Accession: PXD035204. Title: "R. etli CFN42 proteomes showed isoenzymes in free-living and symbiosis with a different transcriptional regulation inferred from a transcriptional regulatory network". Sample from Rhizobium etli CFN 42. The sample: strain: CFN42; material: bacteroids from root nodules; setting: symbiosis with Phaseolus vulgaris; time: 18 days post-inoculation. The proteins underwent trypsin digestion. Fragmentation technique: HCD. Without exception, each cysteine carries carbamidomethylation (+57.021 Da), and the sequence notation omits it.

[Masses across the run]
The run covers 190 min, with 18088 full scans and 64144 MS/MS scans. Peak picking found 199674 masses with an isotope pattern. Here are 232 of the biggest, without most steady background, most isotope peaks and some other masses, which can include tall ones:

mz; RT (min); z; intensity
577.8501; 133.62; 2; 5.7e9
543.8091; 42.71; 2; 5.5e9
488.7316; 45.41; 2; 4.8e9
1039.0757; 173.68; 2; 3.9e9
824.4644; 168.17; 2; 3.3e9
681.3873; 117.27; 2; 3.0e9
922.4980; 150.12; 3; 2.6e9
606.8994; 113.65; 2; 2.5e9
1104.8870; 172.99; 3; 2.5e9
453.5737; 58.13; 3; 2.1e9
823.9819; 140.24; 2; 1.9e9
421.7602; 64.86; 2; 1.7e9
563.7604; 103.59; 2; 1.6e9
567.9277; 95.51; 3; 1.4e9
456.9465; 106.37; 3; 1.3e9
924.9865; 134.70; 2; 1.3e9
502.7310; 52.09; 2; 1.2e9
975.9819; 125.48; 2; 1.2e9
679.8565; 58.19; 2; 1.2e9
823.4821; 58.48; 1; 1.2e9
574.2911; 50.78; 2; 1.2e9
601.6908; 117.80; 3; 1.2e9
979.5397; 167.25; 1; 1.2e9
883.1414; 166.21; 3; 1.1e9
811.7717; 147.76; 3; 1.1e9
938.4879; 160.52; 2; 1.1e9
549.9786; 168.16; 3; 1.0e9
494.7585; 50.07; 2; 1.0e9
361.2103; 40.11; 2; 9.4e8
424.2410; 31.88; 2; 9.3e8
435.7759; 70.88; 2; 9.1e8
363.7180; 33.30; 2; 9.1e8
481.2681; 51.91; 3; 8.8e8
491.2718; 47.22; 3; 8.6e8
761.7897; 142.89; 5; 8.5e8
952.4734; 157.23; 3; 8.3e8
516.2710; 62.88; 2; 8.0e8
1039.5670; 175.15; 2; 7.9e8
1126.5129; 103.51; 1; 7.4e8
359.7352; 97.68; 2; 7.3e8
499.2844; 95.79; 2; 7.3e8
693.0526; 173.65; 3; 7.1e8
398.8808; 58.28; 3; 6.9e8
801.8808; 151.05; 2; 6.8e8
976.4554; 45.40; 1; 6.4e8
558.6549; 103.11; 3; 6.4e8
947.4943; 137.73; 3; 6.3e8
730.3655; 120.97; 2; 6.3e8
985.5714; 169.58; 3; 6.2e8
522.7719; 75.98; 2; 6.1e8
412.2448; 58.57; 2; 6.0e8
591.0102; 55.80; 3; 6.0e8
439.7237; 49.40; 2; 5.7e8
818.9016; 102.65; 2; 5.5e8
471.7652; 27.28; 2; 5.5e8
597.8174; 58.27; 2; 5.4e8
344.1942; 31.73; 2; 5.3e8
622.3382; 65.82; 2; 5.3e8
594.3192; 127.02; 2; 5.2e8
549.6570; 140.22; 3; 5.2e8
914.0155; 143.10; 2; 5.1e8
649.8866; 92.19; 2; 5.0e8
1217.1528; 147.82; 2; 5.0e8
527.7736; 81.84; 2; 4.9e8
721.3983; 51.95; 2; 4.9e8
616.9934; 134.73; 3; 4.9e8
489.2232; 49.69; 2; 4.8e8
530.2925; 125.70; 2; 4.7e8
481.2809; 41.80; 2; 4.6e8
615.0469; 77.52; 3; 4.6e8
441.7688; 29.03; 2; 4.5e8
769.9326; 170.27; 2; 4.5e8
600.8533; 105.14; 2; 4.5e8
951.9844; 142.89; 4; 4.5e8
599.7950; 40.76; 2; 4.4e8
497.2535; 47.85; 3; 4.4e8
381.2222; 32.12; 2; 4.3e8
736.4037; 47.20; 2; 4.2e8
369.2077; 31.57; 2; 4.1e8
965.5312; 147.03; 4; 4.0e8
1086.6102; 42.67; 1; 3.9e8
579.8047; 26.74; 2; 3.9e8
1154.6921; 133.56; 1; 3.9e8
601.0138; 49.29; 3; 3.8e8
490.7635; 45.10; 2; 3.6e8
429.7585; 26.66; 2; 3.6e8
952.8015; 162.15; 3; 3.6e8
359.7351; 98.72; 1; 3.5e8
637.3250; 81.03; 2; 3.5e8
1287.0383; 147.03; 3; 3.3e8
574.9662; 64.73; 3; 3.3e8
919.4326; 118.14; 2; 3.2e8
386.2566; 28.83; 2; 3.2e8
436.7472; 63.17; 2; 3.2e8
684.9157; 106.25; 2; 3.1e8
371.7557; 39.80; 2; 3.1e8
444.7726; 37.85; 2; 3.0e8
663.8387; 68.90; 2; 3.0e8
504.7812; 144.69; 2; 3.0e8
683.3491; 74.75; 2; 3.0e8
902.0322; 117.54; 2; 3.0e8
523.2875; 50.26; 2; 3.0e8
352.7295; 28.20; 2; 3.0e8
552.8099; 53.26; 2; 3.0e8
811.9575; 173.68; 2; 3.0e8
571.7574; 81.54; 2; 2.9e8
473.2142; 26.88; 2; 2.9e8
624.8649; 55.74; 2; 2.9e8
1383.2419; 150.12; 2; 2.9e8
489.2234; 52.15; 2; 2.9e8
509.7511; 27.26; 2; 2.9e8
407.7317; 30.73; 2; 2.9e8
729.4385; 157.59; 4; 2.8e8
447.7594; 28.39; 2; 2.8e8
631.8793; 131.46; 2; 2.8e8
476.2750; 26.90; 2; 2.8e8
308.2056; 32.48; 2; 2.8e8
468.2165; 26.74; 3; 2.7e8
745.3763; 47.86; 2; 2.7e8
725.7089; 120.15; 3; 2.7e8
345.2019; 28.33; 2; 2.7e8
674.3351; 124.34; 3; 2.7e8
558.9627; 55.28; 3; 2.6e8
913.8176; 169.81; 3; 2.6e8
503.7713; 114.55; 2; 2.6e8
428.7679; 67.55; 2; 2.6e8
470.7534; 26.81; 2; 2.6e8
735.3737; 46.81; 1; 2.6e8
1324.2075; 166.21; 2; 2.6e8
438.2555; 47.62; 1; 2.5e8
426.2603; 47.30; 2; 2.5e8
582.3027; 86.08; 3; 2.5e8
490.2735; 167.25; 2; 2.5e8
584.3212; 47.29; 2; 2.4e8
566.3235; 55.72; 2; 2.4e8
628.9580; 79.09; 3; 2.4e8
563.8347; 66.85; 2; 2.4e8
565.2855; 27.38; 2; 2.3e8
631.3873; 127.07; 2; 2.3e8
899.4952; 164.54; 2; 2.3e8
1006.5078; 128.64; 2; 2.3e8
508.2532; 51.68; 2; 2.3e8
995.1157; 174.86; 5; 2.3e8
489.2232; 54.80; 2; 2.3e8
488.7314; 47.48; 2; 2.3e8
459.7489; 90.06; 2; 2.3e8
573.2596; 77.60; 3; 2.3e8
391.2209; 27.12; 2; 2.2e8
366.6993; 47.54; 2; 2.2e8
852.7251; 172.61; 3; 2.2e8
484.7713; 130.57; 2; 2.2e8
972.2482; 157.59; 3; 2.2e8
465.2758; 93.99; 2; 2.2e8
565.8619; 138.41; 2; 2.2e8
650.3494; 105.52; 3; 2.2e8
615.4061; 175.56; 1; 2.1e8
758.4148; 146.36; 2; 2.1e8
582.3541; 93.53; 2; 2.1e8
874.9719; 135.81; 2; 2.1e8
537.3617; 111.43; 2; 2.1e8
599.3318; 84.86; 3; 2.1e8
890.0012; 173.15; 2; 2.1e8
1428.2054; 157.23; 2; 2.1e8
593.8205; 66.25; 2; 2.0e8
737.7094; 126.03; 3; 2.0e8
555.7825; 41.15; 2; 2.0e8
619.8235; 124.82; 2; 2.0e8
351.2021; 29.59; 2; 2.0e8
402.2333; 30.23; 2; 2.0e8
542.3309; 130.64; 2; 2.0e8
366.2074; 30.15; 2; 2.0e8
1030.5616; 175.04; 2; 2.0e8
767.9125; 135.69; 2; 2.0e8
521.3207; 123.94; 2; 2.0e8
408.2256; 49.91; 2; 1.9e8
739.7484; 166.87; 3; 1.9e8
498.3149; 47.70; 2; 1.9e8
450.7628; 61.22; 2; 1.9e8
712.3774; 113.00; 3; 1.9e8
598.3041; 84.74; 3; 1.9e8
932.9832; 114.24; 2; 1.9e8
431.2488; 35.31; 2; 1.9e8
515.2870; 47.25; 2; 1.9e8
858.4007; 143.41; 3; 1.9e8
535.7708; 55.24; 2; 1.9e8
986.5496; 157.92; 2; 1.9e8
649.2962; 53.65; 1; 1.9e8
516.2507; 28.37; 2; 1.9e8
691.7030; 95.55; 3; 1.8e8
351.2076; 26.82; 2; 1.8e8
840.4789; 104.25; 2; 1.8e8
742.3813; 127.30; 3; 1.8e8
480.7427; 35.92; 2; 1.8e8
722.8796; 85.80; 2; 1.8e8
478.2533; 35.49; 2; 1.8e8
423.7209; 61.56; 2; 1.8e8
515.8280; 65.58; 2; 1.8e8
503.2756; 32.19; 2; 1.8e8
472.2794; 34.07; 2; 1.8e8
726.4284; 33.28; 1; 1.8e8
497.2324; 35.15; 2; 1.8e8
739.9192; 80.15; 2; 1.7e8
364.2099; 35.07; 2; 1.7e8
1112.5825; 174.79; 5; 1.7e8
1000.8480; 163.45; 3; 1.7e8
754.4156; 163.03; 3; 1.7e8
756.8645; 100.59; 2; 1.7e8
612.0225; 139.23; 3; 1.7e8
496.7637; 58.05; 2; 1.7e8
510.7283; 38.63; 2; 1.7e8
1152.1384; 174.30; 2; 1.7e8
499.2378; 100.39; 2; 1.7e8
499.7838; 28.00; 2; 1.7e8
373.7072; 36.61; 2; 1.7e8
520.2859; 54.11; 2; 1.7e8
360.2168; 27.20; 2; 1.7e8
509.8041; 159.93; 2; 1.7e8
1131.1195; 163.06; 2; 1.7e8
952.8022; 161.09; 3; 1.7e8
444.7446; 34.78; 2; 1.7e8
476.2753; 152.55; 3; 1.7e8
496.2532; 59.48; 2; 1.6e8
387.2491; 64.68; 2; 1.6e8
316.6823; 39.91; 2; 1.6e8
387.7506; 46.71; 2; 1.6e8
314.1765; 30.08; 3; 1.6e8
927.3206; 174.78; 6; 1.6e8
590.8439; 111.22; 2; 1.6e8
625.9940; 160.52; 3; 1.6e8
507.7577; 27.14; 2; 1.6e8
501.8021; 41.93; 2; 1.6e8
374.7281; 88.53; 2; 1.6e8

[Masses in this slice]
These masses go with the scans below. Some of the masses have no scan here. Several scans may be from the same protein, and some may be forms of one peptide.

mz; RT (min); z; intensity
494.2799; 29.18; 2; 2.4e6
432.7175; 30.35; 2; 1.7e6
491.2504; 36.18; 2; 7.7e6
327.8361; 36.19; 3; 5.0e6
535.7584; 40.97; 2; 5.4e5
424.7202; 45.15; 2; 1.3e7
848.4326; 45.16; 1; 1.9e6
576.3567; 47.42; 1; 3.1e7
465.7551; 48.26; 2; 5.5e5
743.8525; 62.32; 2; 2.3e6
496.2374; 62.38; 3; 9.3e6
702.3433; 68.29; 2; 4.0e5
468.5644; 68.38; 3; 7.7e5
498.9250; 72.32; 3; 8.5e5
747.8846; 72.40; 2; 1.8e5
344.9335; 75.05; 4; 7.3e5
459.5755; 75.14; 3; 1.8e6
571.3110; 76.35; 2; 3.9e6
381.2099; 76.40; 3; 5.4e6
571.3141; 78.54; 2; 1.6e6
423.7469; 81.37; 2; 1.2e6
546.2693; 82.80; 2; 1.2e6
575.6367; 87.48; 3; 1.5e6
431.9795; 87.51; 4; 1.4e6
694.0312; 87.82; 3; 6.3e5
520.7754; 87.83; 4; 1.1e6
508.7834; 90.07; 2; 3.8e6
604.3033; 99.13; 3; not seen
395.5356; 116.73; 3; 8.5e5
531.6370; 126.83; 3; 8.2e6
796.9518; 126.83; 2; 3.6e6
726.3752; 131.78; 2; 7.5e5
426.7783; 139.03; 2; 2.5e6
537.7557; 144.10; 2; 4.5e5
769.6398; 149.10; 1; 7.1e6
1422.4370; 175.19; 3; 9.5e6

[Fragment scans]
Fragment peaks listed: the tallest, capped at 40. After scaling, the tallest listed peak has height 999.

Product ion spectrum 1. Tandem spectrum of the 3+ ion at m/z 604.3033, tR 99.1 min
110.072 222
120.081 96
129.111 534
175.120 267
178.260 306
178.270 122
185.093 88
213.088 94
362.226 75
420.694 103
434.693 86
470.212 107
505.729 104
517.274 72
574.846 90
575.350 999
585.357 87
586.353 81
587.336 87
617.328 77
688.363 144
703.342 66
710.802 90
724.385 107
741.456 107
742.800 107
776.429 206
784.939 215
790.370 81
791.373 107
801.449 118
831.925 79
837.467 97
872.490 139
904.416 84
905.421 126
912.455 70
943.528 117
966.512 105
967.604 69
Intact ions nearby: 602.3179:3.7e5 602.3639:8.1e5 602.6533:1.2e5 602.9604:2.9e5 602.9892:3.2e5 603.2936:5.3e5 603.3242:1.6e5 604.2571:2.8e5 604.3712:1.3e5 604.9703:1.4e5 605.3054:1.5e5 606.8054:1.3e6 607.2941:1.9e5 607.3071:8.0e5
Labelled peaks: {"y1 +R": 175.120, "y5": 617.328, "y6 +A": 688.363, "y7 +L": 801.449, "y8 +A": 872.490, "y9 +A": 943.528, "b7++": 434.693, "b8++ +A": 470.212, "b9++ +A": 505.729, "Imm-H": 110.072, "Imm-F": 120.081}
Top hit: DFHAPYHAALAAEIER
ID confidence: 0.90
Source protein: Formiminoglutamase protein (hutG, Q2K065)

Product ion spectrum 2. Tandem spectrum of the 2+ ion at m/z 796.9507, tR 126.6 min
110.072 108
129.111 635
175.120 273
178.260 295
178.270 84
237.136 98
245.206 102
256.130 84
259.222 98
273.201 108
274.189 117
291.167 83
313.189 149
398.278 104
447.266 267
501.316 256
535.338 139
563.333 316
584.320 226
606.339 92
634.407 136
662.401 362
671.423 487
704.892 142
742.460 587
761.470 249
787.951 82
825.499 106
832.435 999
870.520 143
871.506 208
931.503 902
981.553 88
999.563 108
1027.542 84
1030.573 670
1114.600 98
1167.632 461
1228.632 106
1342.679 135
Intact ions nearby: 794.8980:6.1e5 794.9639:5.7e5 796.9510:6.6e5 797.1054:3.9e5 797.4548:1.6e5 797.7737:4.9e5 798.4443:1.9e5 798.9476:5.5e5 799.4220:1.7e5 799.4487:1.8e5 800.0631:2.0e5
Labelled peaks: {"y1 +R": 175.120, "y5": 606.339, "y7 +PE": 832.435, "y8 +V": 931.503, "y9 +V": 1030.573, "y10 +H": 1167.632, "y10++": 584.320, "y13++ +AGL": 704.892, "b4": 313.189, "b6 +LH": 563.333, "b7 +V": 662.401, "b8 +V": 761.470, "a6": 535.338, "a7": 634.407, "parent-H2O++": 787.951, "internal HV": 237.136, "Imm-H": 110.072}
Top hit: LAAGLHVVPEFLGNR
ID confidence: 0.99
Source protein: L-ribulokinase protein (rtlK, Q2K6L9)

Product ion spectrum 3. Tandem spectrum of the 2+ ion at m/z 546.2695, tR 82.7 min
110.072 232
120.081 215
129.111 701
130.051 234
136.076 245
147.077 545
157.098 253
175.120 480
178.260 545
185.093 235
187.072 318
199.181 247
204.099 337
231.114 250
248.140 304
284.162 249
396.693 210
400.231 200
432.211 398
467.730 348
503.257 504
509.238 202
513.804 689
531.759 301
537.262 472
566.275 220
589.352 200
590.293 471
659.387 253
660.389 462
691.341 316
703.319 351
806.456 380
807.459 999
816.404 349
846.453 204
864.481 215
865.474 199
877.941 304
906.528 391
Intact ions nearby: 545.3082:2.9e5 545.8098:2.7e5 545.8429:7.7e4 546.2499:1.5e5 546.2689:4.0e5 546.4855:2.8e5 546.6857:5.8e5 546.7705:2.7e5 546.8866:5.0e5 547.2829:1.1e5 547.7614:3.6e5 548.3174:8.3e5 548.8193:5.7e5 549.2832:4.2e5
Labelled peaks: {"y1 +Q": 147.077, "y2 +G": 204.099, "y5 +FGT": 509.238, "y7 +GH": 703.319, "y8 +I": 816.404, "y1-NH3": 130.051, "y2-NH3": 187.072, "b5-NH3": 566.275, "a2": 248.140, "parent-H2O++": 537.262, "Imm-H": 110.072, "Imm-F": 120.081}
Top hit: QFIGHFGTGQ
ID confidence: 0.99
Source protein: Octopine ABC transporter, ATP-binding protein (occPe, Q2K073)

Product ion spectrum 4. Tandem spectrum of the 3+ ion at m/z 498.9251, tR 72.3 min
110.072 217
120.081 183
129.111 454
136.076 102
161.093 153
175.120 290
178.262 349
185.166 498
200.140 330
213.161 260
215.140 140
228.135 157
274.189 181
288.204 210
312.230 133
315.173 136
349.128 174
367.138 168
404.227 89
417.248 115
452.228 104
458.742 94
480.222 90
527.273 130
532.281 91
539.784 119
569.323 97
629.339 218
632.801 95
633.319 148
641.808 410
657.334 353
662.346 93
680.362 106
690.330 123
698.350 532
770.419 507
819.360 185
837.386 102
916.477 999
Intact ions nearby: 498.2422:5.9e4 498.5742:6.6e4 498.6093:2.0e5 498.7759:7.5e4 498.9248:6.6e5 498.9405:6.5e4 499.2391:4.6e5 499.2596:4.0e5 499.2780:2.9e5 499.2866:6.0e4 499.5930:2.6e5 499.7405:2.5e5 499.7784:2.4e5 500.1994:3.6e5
Labelled peaks: {"y1 +R": 175.120, "y2 +L": 288.204, "y3 +E": 417.248, "y4 +D": 532.281, "y5 +T": 633.319, "y8 +PSV": 916.477, "y8++": 458.742, "y9++ +H": 527.273, "y11++ +ND": 641.808, "y12++ +L": 698.350, "b2 +VL": 213.161, "y11-H2O++": 632.801, "a2": 185.166, "internal LN-CO": 200.140, "internal LN": 228.135, "internal NDH": 367.138, "internal LNDH": 480.222, "Imm-H": 110.072}
Top hit: VLNDHPSVTDELR
ID confidence: 0.99
Source protein: Probable transcriptional regulator protein, LacI family (RHE_CH00611, Q2KCK9)

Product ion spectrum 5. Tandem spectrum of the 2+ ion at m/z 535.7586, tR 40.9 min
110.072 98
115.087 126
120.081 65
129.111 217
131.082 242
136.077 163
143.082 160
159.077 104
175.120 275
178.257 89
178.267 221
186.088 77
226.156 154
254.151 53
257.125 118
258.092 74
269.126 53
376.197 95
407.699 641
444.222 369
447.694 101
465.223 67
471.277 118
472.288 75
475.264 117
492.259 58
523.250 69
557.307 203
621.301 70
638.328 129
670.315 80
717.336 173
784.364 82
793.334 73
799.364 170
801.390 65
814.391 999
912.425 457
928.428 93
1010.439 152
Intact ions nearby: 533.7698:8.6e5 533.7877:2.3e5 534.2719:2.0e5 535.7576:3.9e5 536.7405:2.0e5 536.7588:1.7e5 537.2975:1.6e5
Labelled peaks: {"y1 +R": 175.120, "y4 +GPD": 444.222, "y5 +I": 557.307, "y6 +C": 717.336, "y7 +P": 814.391, "y7++": 407.699, "y8 +N": 928.428, "b2 +AA": 143.082, "b3 +N": 257.125, "a2": 115.087, "internal AN": 186.088, "internal PC": 258.092}
Top hit: AANPCIGPDR
ID confidence: 0.99
Source protein: Exopolyphosphatase protein (ppx1, Q2KC37)

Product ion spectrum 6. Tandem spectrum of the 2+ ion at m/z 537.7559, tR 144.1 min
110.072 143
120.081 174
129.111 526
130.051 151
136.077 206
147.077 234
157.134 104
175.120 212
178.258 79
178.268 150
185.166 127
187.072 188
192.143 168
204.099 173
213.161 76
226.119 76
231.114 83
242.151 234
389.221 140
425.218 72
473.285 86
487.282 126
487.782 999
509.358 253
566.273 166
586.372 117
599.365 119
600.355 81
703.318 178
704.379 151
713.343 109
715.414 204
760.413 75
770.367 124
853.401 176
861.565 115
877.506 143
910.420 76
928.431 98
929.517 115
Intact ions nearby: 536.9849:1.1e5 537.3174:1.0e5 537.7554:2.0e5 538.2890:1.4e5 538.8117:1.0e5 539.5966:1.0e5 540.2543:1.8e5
Compared with scan 3, the neutral mass is about 17.03 Da lighter. The peaks in common include that scan's y1, y2 and y7.
Labelled peaks: {"y1 +Q": 147.077, "y2 +G": 204.099, "y7": 703.318, "b5": 566.273, "b6 +F": 713.343, "b7 +G": 770.367, "b9 +TG": 928.431, "y1-NH3": 130.051, "y2-NH3": 187.072, "b8-H2O": 853.401, "b9-H2O": 910.420, "a2": 231.114, "Imm-H": 110.072, "Imm-F": 120.081}
Top hit: [Gln->pyro-Glu]-QFIGHFGTGQ
ID confidence: 0.99
Source protein: Octopine ABC transporter, ATP-binding protein (occPe, Q2K073)

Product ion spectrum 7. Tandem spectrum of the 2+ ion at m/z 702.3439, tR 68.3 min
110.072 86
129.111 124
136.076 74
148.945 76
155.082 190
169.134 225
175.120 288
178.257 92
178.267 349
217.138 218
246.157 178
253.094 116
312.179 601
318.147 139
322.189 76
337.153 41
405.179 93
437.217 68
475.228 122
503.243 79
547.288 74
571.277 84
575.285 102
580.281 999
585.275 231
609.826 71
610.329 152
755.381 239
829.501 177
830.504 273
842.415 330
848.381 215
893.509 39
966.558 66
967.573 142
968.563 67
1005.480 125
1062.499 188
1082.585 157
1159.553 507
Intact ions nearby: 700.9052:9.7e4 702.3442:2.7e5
Labelled peaks: {"y1 +R": 175.120, "y2 +H": 312.179, "y5 +ASD": 585.275, "y7 +GI": 755.381, "y8 +S": 842.415, "y9 +Y": 1005.480, "y9++": 503.243, "y10 +G": 1062.499, "y11 +P": 1159.553, "y11++": 580.281, "y11-H2O++": 571.277, "a2": 217.138, "internal PG": 155.082, "internal DH": 253.094, "internal PGY": 318.147, "internal PGYS": 405.179, "internal PGYSGI": 575.285, "Imm-H": 110.072, "Imm-Y": 136.076}
Top hit: LMPGYSGIASDHR
ID confidence: 0.99
Source protein: Probable transcriptional regulator protein, LacI family (RHE_CH00611, Q2KCK9)
Another precursor seems to contribute: AIHDHPLITVMR (2+, m/z 701.89): b3 322.189, b4 437.217, y7 829.501, y8 966.558

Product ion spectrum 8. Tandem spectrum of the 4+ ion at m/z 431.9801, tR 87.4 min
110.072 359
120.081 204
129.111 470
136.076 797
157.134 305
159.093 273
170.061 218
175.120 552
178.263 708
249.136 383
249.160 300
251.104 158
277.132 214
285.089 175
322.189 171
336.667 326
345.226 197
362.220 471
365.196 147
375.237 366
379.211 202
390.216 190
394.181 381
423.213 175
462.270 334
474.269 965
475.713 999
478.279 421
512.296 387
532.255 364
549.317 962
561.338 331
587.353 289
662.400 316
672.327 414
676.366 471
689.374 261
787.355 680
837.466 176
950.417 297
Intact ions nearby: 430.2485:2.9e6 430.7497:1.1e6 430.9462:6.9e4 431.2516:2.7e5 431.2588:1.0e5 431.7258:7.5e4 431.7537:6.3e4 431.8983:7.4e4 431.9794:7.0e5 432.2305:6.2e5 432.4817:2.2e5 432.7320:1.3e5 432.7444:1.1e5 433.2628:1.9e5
Labelled peaks: {"y1 +R": 175.120, "y3 +SI": 375.237, "y4 +H": 512.296, "y5 +C": 672.327, "y5++": 336.667, "y6 +D": 787.355, "y6++": 394.181, "y7 +Y": 950.417, "y7++": 475.713, "y8++ +L": 532.255, "b3 +AIH": 322.189, "b4 +G": 379.211, "b5 +V": 478.279, "b6 +A": 549.317, "b7 +I": 662.400, "a2": 157.134, "internal HGVA": 365.196, "Imm-H": 110.072, "Imm-Y": 136.076}
Top hit: AIHGVAILYDCHSIR
ID confidence: 0.99
Source protein: Formiminoglutamase protein (hutG, Q2K065)

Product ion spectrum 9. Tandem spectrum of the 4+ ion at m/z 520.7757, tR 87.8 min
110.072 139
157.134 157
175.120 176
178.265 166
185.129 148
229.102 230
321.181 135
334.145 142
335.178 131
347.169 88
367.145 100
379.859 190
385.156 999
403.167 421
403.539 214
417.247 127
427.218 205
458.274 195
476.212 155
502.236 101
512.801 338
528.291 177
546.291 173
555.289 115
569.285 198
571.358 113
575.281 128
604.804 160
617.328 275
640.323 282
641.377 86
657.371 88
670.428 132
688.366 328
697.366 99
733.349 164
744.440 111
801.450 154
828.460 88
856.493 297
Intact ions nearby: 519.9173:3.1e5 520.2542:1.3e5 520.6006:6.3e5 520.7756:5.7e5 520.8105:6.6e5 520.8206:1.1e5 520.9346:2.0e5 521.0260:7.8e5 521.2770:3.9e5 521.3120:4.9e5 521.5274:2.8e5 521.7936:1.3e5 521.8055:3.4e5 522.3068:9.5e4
Compared with scan 1, this peptide measures about 269.19 Da heavier. The peaks in common include that scan's y1, y5, y6 and y7. Shifted by that mass, divided by the ion's charge: scan 1's b7++ to 569.285 (b9++ here), b8++ to 604.804 (b10++ here), b9++ to 640.323 (b11++ here).
Labelled peaks: {"y1 +R": 175.120, "y3 +IE": 417.247, "y4 +E": 546.291, "y5 +A": 617.328, "y6 +A": 688.366, "y7 +L": 801.450, "b5++": 335.178, "b9++": 569.285, "b9+++": 379.859, "b10++ +A": 604.804, "b10+++": 403.539, "b11++ +A": 640.323, "b11+++": 427.218, "b15+++": 555.289, "y13-H2O++": 697.366, "Imm-H": 110.072}
Top hit: LRDFHAPYHAALAAEIER
ID confidence: 0.99
Source protein: Formiminoglutamase protein (hutG, Q2K065)

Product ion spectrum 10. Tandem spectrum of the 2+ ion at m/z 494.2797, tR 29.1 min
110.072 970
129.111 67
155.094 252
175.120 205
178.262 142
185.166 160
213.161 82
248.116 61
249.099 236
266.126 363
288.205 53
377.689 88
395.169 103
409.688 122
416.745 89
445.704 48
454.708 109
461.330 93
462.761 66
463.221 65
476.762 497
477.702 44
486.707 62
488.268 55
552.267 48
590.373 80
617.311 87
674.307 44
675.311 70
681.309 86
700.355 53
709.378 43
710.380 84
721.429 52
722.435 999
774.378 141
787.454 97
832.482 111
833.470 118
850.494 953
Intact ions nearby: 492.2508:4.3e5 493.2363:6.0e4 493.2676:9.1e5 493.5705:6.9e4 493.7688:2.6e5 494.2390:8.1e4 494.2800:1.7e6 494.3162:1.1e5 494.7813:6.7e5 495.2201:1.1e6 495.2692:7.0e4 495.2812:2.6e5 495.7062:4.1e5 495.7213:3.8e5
Labelled peaks: no ion series assigned
Top hit: unassigned

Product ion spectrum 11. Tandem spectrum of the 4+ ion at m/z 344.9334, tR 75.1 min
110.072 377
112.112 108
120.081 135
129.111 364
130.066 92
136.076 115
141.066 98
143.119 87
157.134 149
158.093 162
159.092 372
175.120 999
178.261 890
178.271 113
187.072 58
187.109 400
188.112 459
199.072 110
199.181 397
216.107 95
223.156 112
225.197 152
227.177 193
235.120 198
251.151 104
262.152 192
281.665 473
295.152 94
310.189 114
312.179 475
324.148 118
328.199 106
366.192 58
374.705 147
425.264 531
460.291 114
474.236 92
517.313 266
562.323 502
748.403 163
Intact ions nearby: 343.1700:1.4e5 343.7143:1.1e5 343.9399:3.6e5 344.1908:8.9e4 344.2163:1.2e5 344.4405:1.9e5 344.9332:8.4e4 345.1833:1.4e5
Labelled peaks: {"y1 +R": 175.120, "y2 +H": 312.179, "y3 +I": 425.264, "y4 +H": 562.323, "y4++": 281.665, "y4+++": 188.112, "y5 +W": 748.403, "y5++": 374.705, "b2 +IL": 227.177, "y1-NH3": 158.093, "y2-NH3": 295.152, "y5-NH3++": 366.192, "a2": 199.181, "internal AD": 187.072, "internal HI-CO": 223.156, "internal HI": 251.151, "internal WH": 324.148, "Imm-H": 110.072, "Imm-W": 159.092}
Top hit: ILADTDWHIHR
ID confidence: 0.99
Source protein: Formiminoglutamase protein (hutG, Q2K065)

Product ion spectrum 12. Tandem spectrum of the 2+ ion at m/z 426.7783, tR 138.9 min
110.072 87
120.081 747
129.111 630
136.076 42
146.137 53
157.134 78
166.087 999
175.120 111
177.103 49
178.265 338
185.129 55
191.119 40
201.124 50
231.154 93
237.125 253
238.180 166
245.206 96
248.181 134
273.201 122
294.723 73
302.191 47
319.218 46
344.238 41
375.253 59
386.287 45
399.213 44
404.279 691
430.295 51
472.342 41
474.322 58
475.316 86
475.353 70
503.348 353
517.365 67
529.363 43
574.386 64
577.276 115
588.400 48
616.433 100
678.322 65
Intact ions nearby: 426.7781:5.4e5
Labelled peaks: no ion series assigned
Top hit: no peptide assigned

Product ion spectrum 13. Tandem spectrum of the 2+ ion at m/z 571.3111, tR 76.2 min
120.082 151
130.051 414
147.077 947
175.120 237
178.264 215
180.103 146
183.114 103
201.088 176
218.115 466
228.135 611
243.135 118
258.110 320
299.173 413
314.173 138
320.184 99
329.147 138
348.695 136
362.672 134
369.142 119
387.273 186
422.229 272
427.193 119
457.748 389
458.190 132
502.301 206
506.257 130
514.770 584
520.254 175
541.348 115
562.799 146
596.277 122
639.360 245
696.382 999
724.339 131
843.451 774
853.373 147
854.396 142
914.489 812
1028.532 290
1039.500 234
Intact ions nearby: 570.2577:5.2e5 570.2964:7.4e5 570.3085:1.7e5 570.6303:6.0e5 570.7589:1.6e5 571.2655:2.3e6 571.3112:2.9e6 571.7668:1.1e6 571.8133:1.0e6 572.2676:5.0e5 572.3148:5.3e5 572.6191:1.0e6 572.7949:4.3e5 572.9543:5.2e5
Labelled peaks: {"y1 +R": 175.120, "y3 +VL": 387.273, "y4 +D": 502.301, "y5 +H": 639.360, "y5++": 320.184, "y6 +G": 696.382, "y6++": 348.695, "y7 +F": 843.451, "y7++": 422.229, "y8 +A": 914.489, "y8++": 457.748, "y9 +N": 1028.532, "y9++": 514.770, "b2 +IN": 228.135, "b3 +A": 299.173, "y9-NH3++": 506.257, "parent-NH3++": 562.799, "Imm-F": 120.082}
Top hit: INAFGHDVLR
ID confidence: 0.99
Source protein: L-ribulokinase protein (rtlK, Q2K6L9)

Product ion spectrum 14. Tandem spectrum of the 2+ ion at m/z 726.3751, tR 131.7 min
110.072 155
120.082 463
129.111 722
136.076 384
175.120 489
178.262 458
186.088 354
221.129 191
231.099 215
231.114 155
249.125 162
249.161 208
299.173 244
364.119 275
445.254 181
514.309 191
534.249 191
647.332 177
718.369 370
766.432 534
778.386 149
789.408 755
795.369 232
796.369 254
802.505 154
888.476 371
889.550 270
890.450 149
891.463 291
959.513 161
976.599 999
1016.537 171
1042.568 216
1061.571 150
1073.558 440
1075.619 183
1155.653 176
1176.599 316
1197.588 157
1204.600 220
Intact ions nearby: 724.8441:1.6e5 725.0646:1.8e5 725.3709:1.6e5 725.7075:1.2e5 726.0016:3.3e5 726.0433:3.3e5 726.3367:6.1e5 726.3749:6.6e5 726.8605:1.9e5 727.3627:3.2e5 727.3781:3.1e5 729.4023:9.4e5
Labelled peaks: {"y1 +R": 175.120, "y8": 890.450, "y10-H2O": 1042.568, "a2": 249.161, "Imm-Y": 136.076}
Top hit: LYDGLLDDATTVR
ID confidence: 0.60
Not ruled out: anything else [0.40]
Source protein: Formiminoglutamase protein (hutG, Q2K065), if the peptide is right

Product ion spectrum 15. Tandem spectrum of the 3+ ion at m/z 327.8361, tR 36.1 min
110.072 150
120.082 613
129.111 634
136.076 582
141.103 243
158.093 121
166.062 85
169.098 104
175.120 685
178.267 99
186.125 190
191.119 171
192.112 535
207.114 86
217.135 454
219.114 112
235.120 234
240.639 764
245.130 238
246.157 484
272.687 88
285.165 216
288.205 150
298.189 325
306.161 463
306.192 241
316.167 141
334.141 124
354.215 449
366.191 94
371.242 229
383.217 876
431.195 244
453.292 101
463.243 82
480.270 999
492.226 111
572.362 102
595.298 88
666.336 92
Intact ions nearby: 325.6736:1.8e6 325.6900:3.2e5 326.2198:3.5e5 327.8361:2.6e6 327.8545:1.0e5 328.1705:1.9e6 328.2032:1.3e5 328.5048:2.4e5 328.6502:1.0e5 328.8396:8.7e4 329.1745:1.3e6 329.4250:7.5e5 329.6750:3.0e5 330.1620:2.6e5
Labelled peaks: {"y1 +R": 175.120, "y2 +A": 246.157, "y3 +H": 383.217, "y3++": 192.112, "y4 +P": 480.270, "y4++": 240.639, "y5 +D": 595.298, "y6 +A": 666.336, "b2 +AP": 169.098, "b3 +F": 316.167, "y1-NH3": 158.093, "y3-NH3": 366.191, "y4-NH3": 463.243, "a2": 141.103, "internal FA-CO": 191.119, "internal PF-CO": 217.135, "internal FA": 219.114, "internal PH": 235.120, "internal PF": 245.130, "internal FAD": 334.141, "internal PFAD": 431.195, "Imm-H": 110.072, "Imm-F": 120.082}
Top hit: APFADPHAR
ID confidence: 0.99
Source protein: L-ribulokinase protein (rtlK, Q2K6L9)

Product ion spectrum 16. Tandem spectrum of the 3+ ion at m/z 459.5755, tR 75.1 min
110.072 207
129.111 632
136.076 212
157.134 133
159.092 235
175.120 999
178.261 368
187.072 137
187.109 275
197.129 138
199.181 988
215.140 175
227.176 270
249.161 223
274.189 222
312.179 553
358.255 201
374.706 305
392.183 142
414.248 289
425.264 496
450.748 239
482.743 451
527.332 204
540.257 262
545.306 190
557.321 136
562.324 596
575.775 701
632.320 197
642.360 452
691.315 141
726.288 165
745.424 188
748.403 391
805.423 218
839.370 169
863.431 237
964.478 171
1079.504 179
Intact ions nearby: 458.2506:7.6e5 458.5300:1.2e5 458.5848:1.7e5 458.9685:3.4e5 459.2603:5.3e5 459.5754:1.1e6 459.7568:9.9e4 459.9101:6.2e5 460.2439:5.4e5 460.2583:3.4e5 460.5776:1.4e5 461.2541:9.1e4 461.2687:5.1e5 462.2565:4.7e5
Same neutral mass as scan 11, in a different charge state and at about the same time. The peaks in common include scan 11's b2, y1, y2, y3, y4, y5 and y5++.
Labelled peaks: {"y1 +R": 175.120, "y2 +H": 312.179, "y3 +I": 425.264, "y4 +H": 562.324, "y5 +W": 748.403, "y5++": 374.706, "y6 +D": 863.431, "y7 +T": 964.478, "y7++": 482.743, "y8 +D": 1079.504, "y8++": 540.257, "y9++ +A": 575.775, "y10++ +L": 632.320, "b2 +IL": 227.176, "a2": 199.181, "internal AD": 187.072, "Imm-H": 110.072, "Imm-W": 159.092}
Top hit: ILADTDWHIHR
ID confidence: 0.99
Source protein: Formiminoglutamase protein (hutG, Q2K065)

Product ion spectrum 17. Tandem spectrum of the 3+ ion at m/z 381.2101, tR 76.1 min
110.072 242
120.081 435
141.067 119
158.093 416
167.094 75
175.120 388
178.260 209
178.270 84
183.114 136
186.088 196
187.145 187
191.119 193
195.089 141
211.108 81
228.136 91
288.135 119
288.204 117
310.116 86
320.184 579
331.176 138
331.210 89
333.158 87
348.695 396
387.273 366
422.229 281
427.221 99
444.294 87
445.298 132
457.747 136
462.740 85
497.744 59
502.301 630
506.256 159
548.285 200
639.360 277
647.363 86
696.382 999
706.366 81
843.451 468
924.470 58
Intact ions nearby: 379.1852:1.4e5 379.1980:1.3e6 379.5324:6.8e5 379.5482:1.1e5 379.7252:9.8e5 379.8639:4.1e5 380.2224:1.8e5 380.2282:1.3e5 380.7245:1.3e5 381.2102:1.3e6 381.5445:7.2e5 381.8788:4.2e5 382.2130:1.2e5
The same neutral mass as scan 13, at another charge and at about the same time. Recurring here: scan 13's y4, y5, y5++, y6, y6++, y7, y7++ and y8++.
Labelled peaks: {"y1 +R": 175.120, "y2 +L": 288.204, "y3 +V": 387.273, "y4 +D": 502.301, "y5 +H": 639.360, "y5++": 320.184, "y6 +G": 696.382, "y6++": 348.695, "y7 +F": 843.451, "y7++": 422.229, "y8++ +A": 457.747, "b2 +IN": 228.136, "y1-NH3": 158.093, "y9-NH3++": 506.256, "b2-NH3": 211.108, "internal GH-CO": 167.094, "internal NA": 186.088, "internal GH": 195.089, "internal GHD": 310.116, "internal NAF": 333.158, "Imm-H": 110.072, "Imm-F": 120.081}
Top hit: INAFGHDVLR
ID confidence: 0.99
Source protein: L-ribulokinase protein (rtlK, Q2K6L9)

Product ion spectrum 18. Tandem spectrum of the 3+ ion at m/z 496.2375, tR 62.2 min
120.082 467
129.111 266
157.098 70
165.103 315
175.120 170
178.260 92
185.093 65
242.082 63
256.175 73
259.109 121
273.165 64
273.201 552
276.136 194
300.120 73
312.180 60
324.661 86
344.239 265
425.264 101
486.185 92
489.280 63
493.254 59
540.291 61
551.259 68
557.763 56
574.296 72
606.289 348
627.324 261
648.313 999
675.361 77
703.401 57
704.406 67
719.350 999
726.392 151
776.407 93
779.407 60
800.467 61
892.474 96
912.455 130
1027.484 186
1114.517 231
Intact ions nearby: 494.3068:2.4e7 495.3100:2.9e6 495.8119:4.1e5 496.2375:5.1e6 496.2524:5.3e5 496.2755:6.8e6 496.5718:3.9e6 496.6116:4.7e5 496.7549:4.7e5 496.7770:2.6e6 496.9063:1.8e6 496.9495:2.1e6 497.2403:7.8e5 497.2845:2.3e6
Labelled peaks: {"y1 +R": 175.120, "y2 +H": 312.180, "y3 +L": 425.264, "y4 +D": 540.291, "y5 +S": 627.324, "y6 +V": 726.392, "y8 +GE": 912.455, "y9 +D": 1027.484, "y10 +S": 1114.517, "y10++": 557.763, "y11++ +P": 606.289, "b2 +FQ": 276.136, "b2-NH3": 259.109, "internal PSD": 300.120, "internal PSDGE": 486.185, "Imm-F": 120.082}
Top hit: FQPSDGEVSDLHR
ID confidence: 0.99
Source protein: L-ribulokinase protein (rtlK, Q2K6L9)

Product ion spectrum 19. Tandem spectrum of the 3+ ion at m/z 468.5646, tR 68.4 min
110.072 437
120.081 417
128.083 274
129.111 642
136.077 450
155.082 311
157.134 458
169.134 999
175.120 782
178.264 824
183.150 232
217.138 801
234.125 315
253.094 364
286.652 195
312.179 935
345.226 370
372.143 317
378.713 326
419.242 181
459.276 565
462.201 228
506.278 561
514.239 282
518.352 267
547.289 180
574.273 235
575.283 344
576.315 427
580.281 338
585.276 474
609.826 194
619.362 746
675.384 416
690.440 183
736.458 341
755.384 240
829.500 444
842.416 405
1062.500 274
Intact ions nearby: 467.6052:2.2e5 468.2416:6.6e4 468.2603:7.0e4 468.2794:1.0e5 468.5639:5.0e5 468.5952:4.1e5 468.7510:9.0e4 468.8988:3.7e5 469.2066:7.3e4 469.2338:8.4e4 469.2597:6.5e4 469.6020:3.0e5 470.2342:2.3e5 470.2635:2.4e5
Same neutral mass as scan 7, at another charge and at about the same time. Shared peaks include that scan's y1, y2, y5, y7, y8, y10 and y11++.
Labelled peaks: {"y1 +R": 175.120, "y2 +H": 312.179, "y4 +SD": 514.239, "y5 +A": 585.276, "y7 +GI": 755.384, "y8 +S": 842.416, "y10 +GY": 1062.500, "y11++ +P": 580.281, "a2": 217.138, "internal PGYSG": 462.201, "internal PGYSGI": 575.283, "Imm-H": 110.072, "Imm-Y": 136.077}
Top hit: LMPGYSGIASDHR
ID confidence: 0.99
Source protein: Probable transcriptional regulator protein, LacI family (RHE_CH00611, Q2KCK9)
Another precursor seems to contribute: AIHDHPLITVMR (3+, m/z 468.26): y4 506.278, b5 574.273, y5 619.362, y7 829.500

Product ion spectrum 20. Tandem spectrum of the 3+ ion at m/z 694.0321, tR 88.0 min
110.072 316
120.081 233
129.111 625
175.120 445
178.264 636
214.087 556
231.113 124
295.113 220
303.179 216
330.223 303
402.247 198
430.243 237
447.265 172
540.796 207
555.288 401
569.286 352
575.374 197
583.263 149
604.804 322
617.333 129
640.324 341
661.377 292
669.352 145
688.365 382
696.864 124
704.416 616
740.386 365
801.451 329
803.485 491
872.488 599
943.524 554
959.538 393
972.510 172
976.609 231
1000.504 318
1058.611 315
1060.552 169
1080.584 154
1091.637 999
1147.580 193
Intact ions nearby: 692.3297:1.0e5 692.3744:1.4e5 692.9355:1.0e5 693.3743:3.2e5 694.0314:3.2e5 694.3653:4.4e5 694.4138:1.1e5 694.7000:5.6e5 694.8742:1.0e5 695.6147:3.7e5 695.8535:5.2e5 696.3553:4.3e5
The same neutral mass as scan 9, at another charge and at about the same time. Recurring here: that scan's b9++, b10++, b11++, y1, y5, y6 and y7.
Labelled peaks: {"y1 +R": 175.120, "y5": 617.333, "y6 +A": 688.365, "y7 +L": 801.451, "y8 +A": 872.488, "y9 +A": 943.524, "y10 +H": 1080.584, "y10++": 540.796, "b5": 669.352, "b6 +A": 740.386, "b8 +PY": 1000.504, "b9++ +H": 569.286, "b10++ +A": 604.804, "b11++ +A": 640.324, "b12++ +L": 696.864, "a8": 972.510, "Imm-H": 110.072, "Imm-F": 120.081}
Top hit: LRDFHAPYHAALAAEIER
ID confidence: 0.99
Source protein: Formiminoglutamase protein (hutG, Q2K065)

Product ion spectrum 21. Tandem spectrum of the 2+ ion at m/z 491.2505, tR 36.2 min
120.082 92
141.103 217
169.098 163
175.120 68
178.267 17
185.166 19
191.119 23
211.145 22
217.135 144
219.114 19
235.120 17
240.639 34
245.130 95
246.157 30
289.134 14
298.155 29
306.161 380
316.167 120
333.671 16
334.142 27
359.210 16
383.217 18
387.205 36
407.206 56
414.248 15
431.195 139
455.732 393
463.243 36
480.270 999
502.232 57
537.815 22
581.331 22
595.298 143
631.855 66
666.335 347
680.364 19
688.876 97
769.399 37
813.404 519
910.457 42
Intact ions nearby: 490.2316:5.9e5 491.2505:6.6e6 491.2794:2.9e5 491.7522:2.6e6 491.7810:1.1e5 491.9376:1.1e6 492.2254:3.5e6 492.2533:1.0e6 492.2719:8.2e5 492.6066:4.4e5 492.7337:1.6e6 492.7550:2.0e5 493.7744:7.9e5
Same neutral mass as scan 15, at another charge and at about the same time. Recurring here: scan 15's b3, y1, y2, y3, y4, y4++, y5 and y6.
Labelled peaks: {"y1 +R": 175.120, "y2 +A": 246.157, "y3 +H": 383.217, "y4 +P": 480.270, "y4++": 240.639, "y5 +D": 595.298, "y5++": 298.155, "y6 +A": 666.335, "y6++": 333.671, "y7 +F": 813.404, "y7++": 407.206, "y8 +P": 910.457, "y8++": 455.732, "b2 +AP": 169.098, "b3 +F": 316.167, "b4 +A": 387.205, "b5 +D": 502.232, "y4-NH3": 463.243, "a2": 141.103, "a4": 359.210, "internal FA-CO": 191.119, "internal PF-CO": 217.135, "internal FA": 219.114, "internal PH": 235.120, "internal PF": 245.130, "internal FAD": 334.142, "internal PFAD": 431.195, "Imm-F": 120.082}
Top hit: APFADPHAR
ID confidence: 0.99
Source protein: L-ribulokinase protein (rtlK, Q2K6L9)

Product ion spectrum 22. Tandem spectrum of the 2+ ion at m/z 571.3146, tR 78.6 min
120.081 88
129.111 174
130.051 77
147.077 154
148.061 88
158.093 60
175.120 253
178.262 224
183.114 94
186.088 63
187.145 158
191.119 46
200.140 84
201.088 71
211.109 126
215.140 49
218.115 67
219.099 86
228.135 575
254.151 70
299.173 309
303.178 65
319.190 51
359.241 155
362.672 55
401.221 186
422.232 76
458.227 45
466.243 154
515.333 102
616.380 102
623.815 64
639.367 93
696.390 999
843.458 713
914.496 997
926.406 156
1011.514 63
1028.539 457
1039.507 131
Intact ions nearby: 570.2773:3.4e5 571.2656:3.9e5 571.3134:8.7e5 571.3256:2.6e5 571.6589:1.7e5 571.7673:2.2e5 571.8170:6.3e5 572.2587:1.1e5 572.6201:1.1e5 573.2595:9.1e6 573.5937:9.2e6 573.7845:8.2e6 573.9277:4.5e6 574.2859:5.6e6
The same neutral mass as scan 17, in a different charge state, but 2 min later. Recurring here: that scan's b2, y1, y5, y6, y7 and y7++.
Labelled peaks: {"y1 +R": 175.120, "y5": 639.367, "y6 +G": 696.390, "y7 +F": 843.458, "y7++": 422.232, "y8 +A": 914.496, "y9 +N": 1028.539, "b2 +IN": 228.135, "b3 +A": 299.173, "y1-NH3": 158.093, "y9-NH3": 1011.514, "b2-NH3": 211.109, "a2": 200.140, "internal NA": 186.088, "Imm-F": 120.081}
Top hit: INAFGHDVLR
ID confidence: 0.90
Source protein: L-ribulokinase protein (rtlK, Q2K6L9)

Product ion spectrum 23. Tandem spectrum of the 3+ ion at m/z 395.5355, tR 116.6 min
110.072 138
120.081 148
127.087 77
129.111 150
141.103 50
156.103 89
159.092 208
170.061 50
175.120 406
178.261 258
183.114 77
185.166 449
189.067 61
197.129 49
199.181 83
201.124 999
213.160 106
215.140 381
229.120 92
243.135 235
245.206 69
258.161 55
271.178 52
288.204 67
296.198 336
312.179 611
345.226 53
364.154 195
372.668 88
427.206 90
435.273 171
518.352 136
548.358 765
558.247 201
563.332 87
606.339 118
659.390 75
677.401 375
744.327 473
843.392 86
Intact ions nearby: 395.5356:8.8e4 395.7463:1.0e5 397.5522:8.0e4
Labelled peaks: {"y1 +R": 175.120, "y2 +H": 312.179, "y3 +D": 427.206, "y4 +M": 558.247, "y5 +W": 744.327, "y5++": 372.668, "y6 +V": 843.392, "b2 +DI": 229.120, "y5-NH3++": 364.154, "a2": 201.124, "internal IV-CO": 185.166, "internal IV": 213.160, "Imm-H": 110.072, "Imm-W": 159.092}
Top hit: DIIVWMDHR
ID confidence: 0.99
Source protein: L-ribulokinase protein (rtlK, Q2K6L9)

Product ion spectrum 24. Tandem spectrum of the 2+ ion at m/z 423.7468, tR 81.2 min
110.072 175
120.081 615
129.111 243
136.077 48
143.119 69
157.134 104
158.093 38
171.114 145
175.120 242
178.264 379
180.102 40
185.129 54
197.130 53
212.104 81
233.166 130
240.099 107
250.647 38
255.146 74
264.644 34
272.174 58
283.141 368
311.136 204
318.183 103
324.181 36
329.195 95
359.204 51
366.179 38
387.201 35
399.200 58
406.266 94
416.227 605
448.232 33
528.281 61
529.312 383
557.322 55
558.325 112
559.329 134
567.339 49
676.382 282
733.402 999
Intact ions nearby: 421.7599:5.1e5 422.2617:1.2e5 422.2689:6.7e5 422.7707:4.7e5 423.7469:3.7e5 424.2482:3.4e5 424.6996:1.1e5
Labelled peaks: {"y1 +R": 175.120, "y2 +P": 272.174, "y3 +G": 329.195, "y4 +S": 416.227, "y5 +I": 529.312, "y6 +F": 676.382, "y7 +G": 733.402, "b2 +IG": 171.114, "b3 +F": 318.183, "y1-NH3": 158.093, "y2-NH3": 255.146, "y4-NH3": 399.200, "a2": 143.119, "Imm-F": 120.081}
Top hit: IGFISGPR
ID confidence: 0.99
Source protein: Probable transcriptional regulator protein, LacI family (RHE_CH00611, Q2KCK9)

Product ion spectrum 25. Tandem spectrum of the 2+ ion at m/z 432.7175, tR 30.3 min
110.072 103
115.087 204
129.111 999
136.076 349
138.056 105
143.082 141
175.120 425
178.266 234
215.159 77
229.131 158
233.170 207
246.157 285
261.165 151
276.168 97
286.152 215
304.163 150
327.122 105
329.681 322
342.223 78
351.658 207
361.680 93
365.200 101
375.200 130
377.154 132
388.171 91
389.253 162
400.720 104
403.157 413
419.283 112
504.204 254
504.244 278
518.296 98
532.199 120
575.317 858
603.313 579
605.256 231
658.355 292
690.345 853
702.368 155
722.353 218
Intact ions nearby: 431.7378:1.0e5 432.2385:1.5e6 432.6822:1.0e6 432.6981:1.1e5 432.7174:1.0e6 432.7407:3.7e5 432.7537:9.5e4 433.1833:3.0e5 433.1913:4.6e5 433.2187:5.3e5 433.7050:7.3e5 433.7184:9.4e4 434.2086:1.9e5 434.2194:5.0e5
Labelled peaks: {"y1 +R": 175.120, "y2 +T": 276.168, "y3 +L": 389.253, "y4 +E": 518.296, "y5 +G": 575.317, "y6 +M[Oxidation]": 722.353, "y6++": 361.680, "b2 +AA": 143.082, "y6-CH4SO": 658.355, "y6-CH4SO++": 329.681, "a2": 115.087, "parent-CH4SO++": 400.720}
Top hit: AAM[Oxidation]GELTR
ID confidence: 0.99
Source protein: L-ribulokinase protein (rtlK, Q2K6L9)

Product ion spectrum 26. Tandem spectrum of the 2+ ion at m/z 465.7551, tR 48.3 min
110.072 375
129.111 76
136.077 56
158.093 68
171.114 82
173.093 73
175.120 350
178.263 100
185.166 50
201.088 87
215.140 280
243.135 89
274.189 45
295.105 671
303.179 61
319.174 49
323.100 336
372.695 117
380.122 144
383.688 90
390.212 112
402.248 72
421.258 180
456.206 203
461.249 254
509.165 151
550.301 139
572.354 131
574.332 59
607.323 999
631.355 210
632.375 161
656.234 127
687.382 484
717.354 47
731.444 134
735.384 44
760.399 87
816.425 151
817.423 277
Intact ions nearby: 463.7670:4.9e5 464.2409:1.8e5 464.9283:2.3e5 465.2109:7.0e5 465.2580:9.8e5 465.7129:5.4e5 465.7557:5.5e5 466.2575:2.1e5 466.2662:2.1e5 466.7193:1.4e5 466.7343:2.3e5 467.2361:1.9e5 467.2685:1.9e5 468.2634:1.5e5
Labelled peaks: {"y1 +R": 175.120, "y3 +SG": 319.174, "y4 +A": 390.212, "y5 +A": 461.249, "y6 +L": 574.332, "y7 +G": 631.355, "y8 +E": 760.399, "y9 +G": 817.423, "b2 +LG": 171.114, "y1-NH3": 158.093}
Top hit: LGEGLAASGR
ID confidence: 0.99
Source protein: Exopolyphosphatase protein (ppx1, Q2KC37)

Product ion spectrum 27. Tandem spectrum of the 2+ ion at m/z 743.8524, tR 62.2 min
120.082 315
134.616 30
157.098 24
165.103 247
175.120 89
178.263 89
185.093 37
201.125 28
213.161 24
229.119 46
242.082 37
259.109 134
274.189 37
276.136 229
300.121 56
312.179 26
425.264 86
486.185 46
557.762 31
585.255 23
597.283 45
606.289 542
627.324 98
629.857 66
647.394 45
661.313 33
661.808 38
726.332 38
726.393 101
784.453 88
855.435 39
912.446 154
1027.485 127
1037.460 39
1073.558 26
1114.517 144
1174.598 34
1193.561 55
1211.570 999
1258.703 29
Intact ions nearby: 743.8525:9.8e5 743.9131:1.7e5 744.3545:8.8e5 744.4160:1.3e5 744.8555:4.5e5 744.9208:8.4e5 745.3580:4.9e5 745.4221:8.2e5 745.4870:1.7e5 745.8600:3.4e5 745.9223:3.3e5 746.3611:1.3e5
The same neutral mass as scan 18, at another charge and at about the same time. Shared peaks include that scan's y2, y3, y5, y6, y9, y10, y10++ and y11++.
Labelled peaks: {"y1 +R": 175.120, "y2 +H": 312.179, "y3 +L": 425.264, "y5 +SD": 627.324, "y6 +V": 726.393, "y7 +E": 855.435, "y9 +DG": 1027.485, "y10 +S": 1114.517, "y10++": 557.762, "y11 +P": 1211.570, "y11++": 606.289, "b2 +FQ": 276.136, "y11-H2O": 1193.561, "y11-H2O++": 597.283, "y12-H2O++": 661.313, "y12-NH3++": 661.808, "b2-NH3": 259.109, "internal PS-CO": 157.098, "internal PS": 185.093, "internal EV-CO": 201.125, "internal EV": 229.119, "internal PSD": 300.121, "internal PSDGE": 486.185, "internal PSDGEV": 585.255, "Imm-F": 120.082}
Top hit: FQPSDGEVSDLHR
ID confidence: 0.99
Source protein: L-ribulokinase protein (rtlK, Q2K6L9)

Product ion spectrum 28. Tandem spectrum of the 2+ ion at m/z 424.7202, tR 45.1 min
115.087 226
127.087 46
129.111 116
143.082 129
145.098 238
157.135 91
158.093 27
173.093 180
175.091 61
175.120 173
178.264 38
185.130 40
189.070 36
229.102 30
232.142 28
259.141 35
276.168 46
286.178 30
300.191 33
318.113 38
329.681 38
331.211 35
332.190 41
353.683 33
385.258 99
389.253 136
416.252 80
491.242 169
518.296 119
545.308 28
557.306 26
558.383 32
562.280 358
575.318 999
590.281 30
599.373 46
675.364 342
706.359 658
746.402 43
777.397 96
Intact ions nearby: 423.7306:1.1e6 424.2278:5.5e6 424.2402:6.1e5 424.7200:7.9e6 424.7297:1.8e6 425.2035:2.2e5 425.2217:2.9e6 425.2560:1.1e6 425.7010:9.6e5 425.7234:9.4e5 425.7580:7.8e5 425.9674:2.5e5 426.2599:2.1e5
Compared with scan 25, this peptide measures about 15.99 Da lighter. Shared peaks include that scan's b2, y1, y2, y3, y4 and y5. Moved by the same mass, divided by the ion's charge: scan 25's y6 to 706.359, y6++ to 353.683.
Labelled peaks: {"y1 +R": 175.120, "y2 +T": 276.168, "y3 +L": 389.253, "y4 +E": 518.296, "y5 +G": 575.318, "y6 +M": 706.359, "y6++": 353.683, "y7 +A": 777.397, "b2 +AA": 143.082, "y1-NH3": 158.093, "y2-NH3": 259.141, "y5-H2O": 557.306, "a2": 115.087, "internal MG": 189.070, "internal MGE": 318.113}
Top hit: AAMGELTR
ID confidence: 0.99
Source protein: L-ribulokinase protein (rtlK, Q2K6L9)
Another precursor seems to contribute: TALACVGR (2+, m/z 424.23): b2 173.093, y2 232.142, b3 286.178, y3 331.211, y4 491.242, y5 562.280, y6 675.364, y7 746.402

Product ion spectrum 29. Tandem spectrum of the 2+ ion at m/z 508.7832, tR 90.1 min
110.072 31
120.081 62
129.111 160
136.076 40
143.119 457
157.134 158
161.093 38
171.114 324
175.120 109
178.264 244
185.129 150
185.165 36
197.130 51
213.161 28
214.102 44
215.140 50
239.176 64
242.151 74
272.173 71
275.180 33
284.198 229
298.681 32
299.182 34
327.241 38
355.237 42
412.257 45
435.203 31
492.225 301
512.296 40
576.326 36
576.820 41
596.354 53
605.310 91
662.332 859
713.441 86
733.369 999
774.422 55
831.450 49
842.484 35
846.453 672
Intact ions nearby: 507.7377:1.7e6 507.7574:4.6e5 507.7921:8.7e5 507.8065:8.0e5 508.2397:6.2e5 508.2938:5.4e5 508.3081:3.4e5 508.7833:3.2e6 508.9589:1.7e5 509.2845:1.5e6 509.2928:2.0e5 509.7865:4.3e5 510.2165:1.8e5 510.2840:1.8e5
Labelled peaks: {"y1 +R": 175.120, "y3 +ME": 435.203, "y4 +G": 492.225, "y5 +L": 605.310, "y6 +G": 662.332, "y7 +A": 733.369, "y8 +I": 846.453, "b2 +AV": 171.114, "b3 +I": 284.198, "b4 +A": 355.237, "b5 +G": 412.257, "a2": 143.119, "a4": 327.241, "internal IA-CO": 157.134, "internal IA": 185.129, "internal VI-CO": 185.165, "internal VI": 213.161, "internal IAG": 242.151}
Top hit: AVIAGLGMER
ID confidence: 0.99
Source protein: L-ribulokinase protein (rtlK, Q2K6L9)

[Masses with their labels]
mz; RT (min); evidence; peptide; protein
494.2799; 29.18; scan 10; not assigned; -
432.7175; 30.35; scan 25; AAM[Oxidation]GELTR; rtlK
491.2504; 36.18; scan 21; APFADPHAR; rtlK
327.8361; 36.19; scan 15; APFADPHAR; rtlK
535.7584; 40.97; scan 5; AANPCIGPDR; ppx1
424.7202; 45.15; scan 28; AAMGELTR; rtlK
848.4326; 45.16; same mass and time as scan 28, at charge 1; AAMGELTR; rtlK
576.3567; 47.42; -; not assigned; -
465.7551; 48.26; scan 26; LGEGLAASGR; ppx1
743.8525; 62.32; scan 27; FQPSDGEVSDLHR; rtlK
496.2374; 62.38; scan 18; FQPSDGEVSDLHR; rtlK
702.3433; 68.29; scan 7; LMPGYSGIASDHR; Probable transcriptional regulator protein, LacI family (Q2KCK9)
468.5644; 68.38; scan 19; LMPGYSGIASDHR; Probable transcriptional regulator protein, LacI family (Q2KCK9)
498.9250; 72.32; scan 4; VLNDHPSVTDELR; Probable transcriptional regulator protein, LacI family (Q2KCK9)
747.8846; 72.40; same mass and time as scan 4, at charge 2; VLNDHPSVTDELR; Probable transcriptional regulator protein, LacI family (Q2KCK9)
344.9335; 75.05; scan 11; ILADTDWHIHR; hutG
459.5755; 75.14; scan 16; ILADTDWHIHR; hutG
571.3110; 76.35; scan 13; INAFGHDVLR; rtlK
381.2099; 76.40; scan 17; INAFGHDVLR; rtlK
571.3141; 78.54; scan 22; INAFGHDVLR; rtlK
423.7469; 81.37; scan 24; IGFISGPR; Probable transcriptional regulator protein, LacI family (Q2KCK9)
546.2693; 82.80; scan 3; QFIGHFGTGQ; occPe
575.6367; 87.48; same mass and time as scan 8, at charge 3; AIHGVAILYDCHSIR; hutG
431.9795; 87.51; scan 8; AIHGVAILYDCHSIR; hutG
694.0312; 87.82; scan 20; LRDFHAPYHAALAAEIER; hutG
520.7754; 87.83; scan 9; LRDFHAPYHAALAAEIER; hutG
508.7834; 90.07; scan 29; AVIAGLGMER; rtlK
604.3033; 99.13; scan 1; DFHAPYHAALAAEIER; hutG
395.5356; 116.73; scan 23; DIIVWMDHR; rtlK
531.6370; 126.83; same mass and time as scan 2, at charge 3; LAAGLHVVPEFLGNR; rtlK
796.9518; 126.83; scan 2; LAAGLHVVPEFLGNR; rtlK
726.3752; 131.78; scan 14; LYDGLLDDATTVR (uncertain); hutG, if the peptide is right
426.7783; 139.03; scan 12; not assigned; -
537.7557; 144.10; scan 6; [Gln->pyro-Glu]-QFIGHFGTGQ; occPe
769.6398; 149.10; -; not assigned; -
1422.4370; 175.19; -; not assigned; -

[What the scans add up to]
- Scans 1, 8, 9, 11, 16 and 20: 4 peptides of Formiminoglutamase protein (hutG, Q2K065). These scans cover residues 40-50, 118-135 and 138-152 of its 268 residues. Scan 14 may belong here too.
- Scans 2, 13, 15, 17, 18, 21, 22, 23, 25, 27, 28 and 29: 7 peptides of L-ribulokinase protein (rtlK, Q2K6L9). These scans cover residues 115-123, 131-140, 376-409, 499-506 and 511-523 of its 543 residues.
- Scans 4, 7, 19 and 24: 3 peptides of Probable transcriptional regulator protein, LacI family (RHE_CH00611, Q2KCK9). These scans cover residues 23-35, 146-158 and 176-183 of its 336 residues.
- Scans 5 and 26: 2 peptides of Exopolyphosphatase protein (ppx1, Q2KC37). These scans cover residues 134-143 and 363-372 of its 429 residues.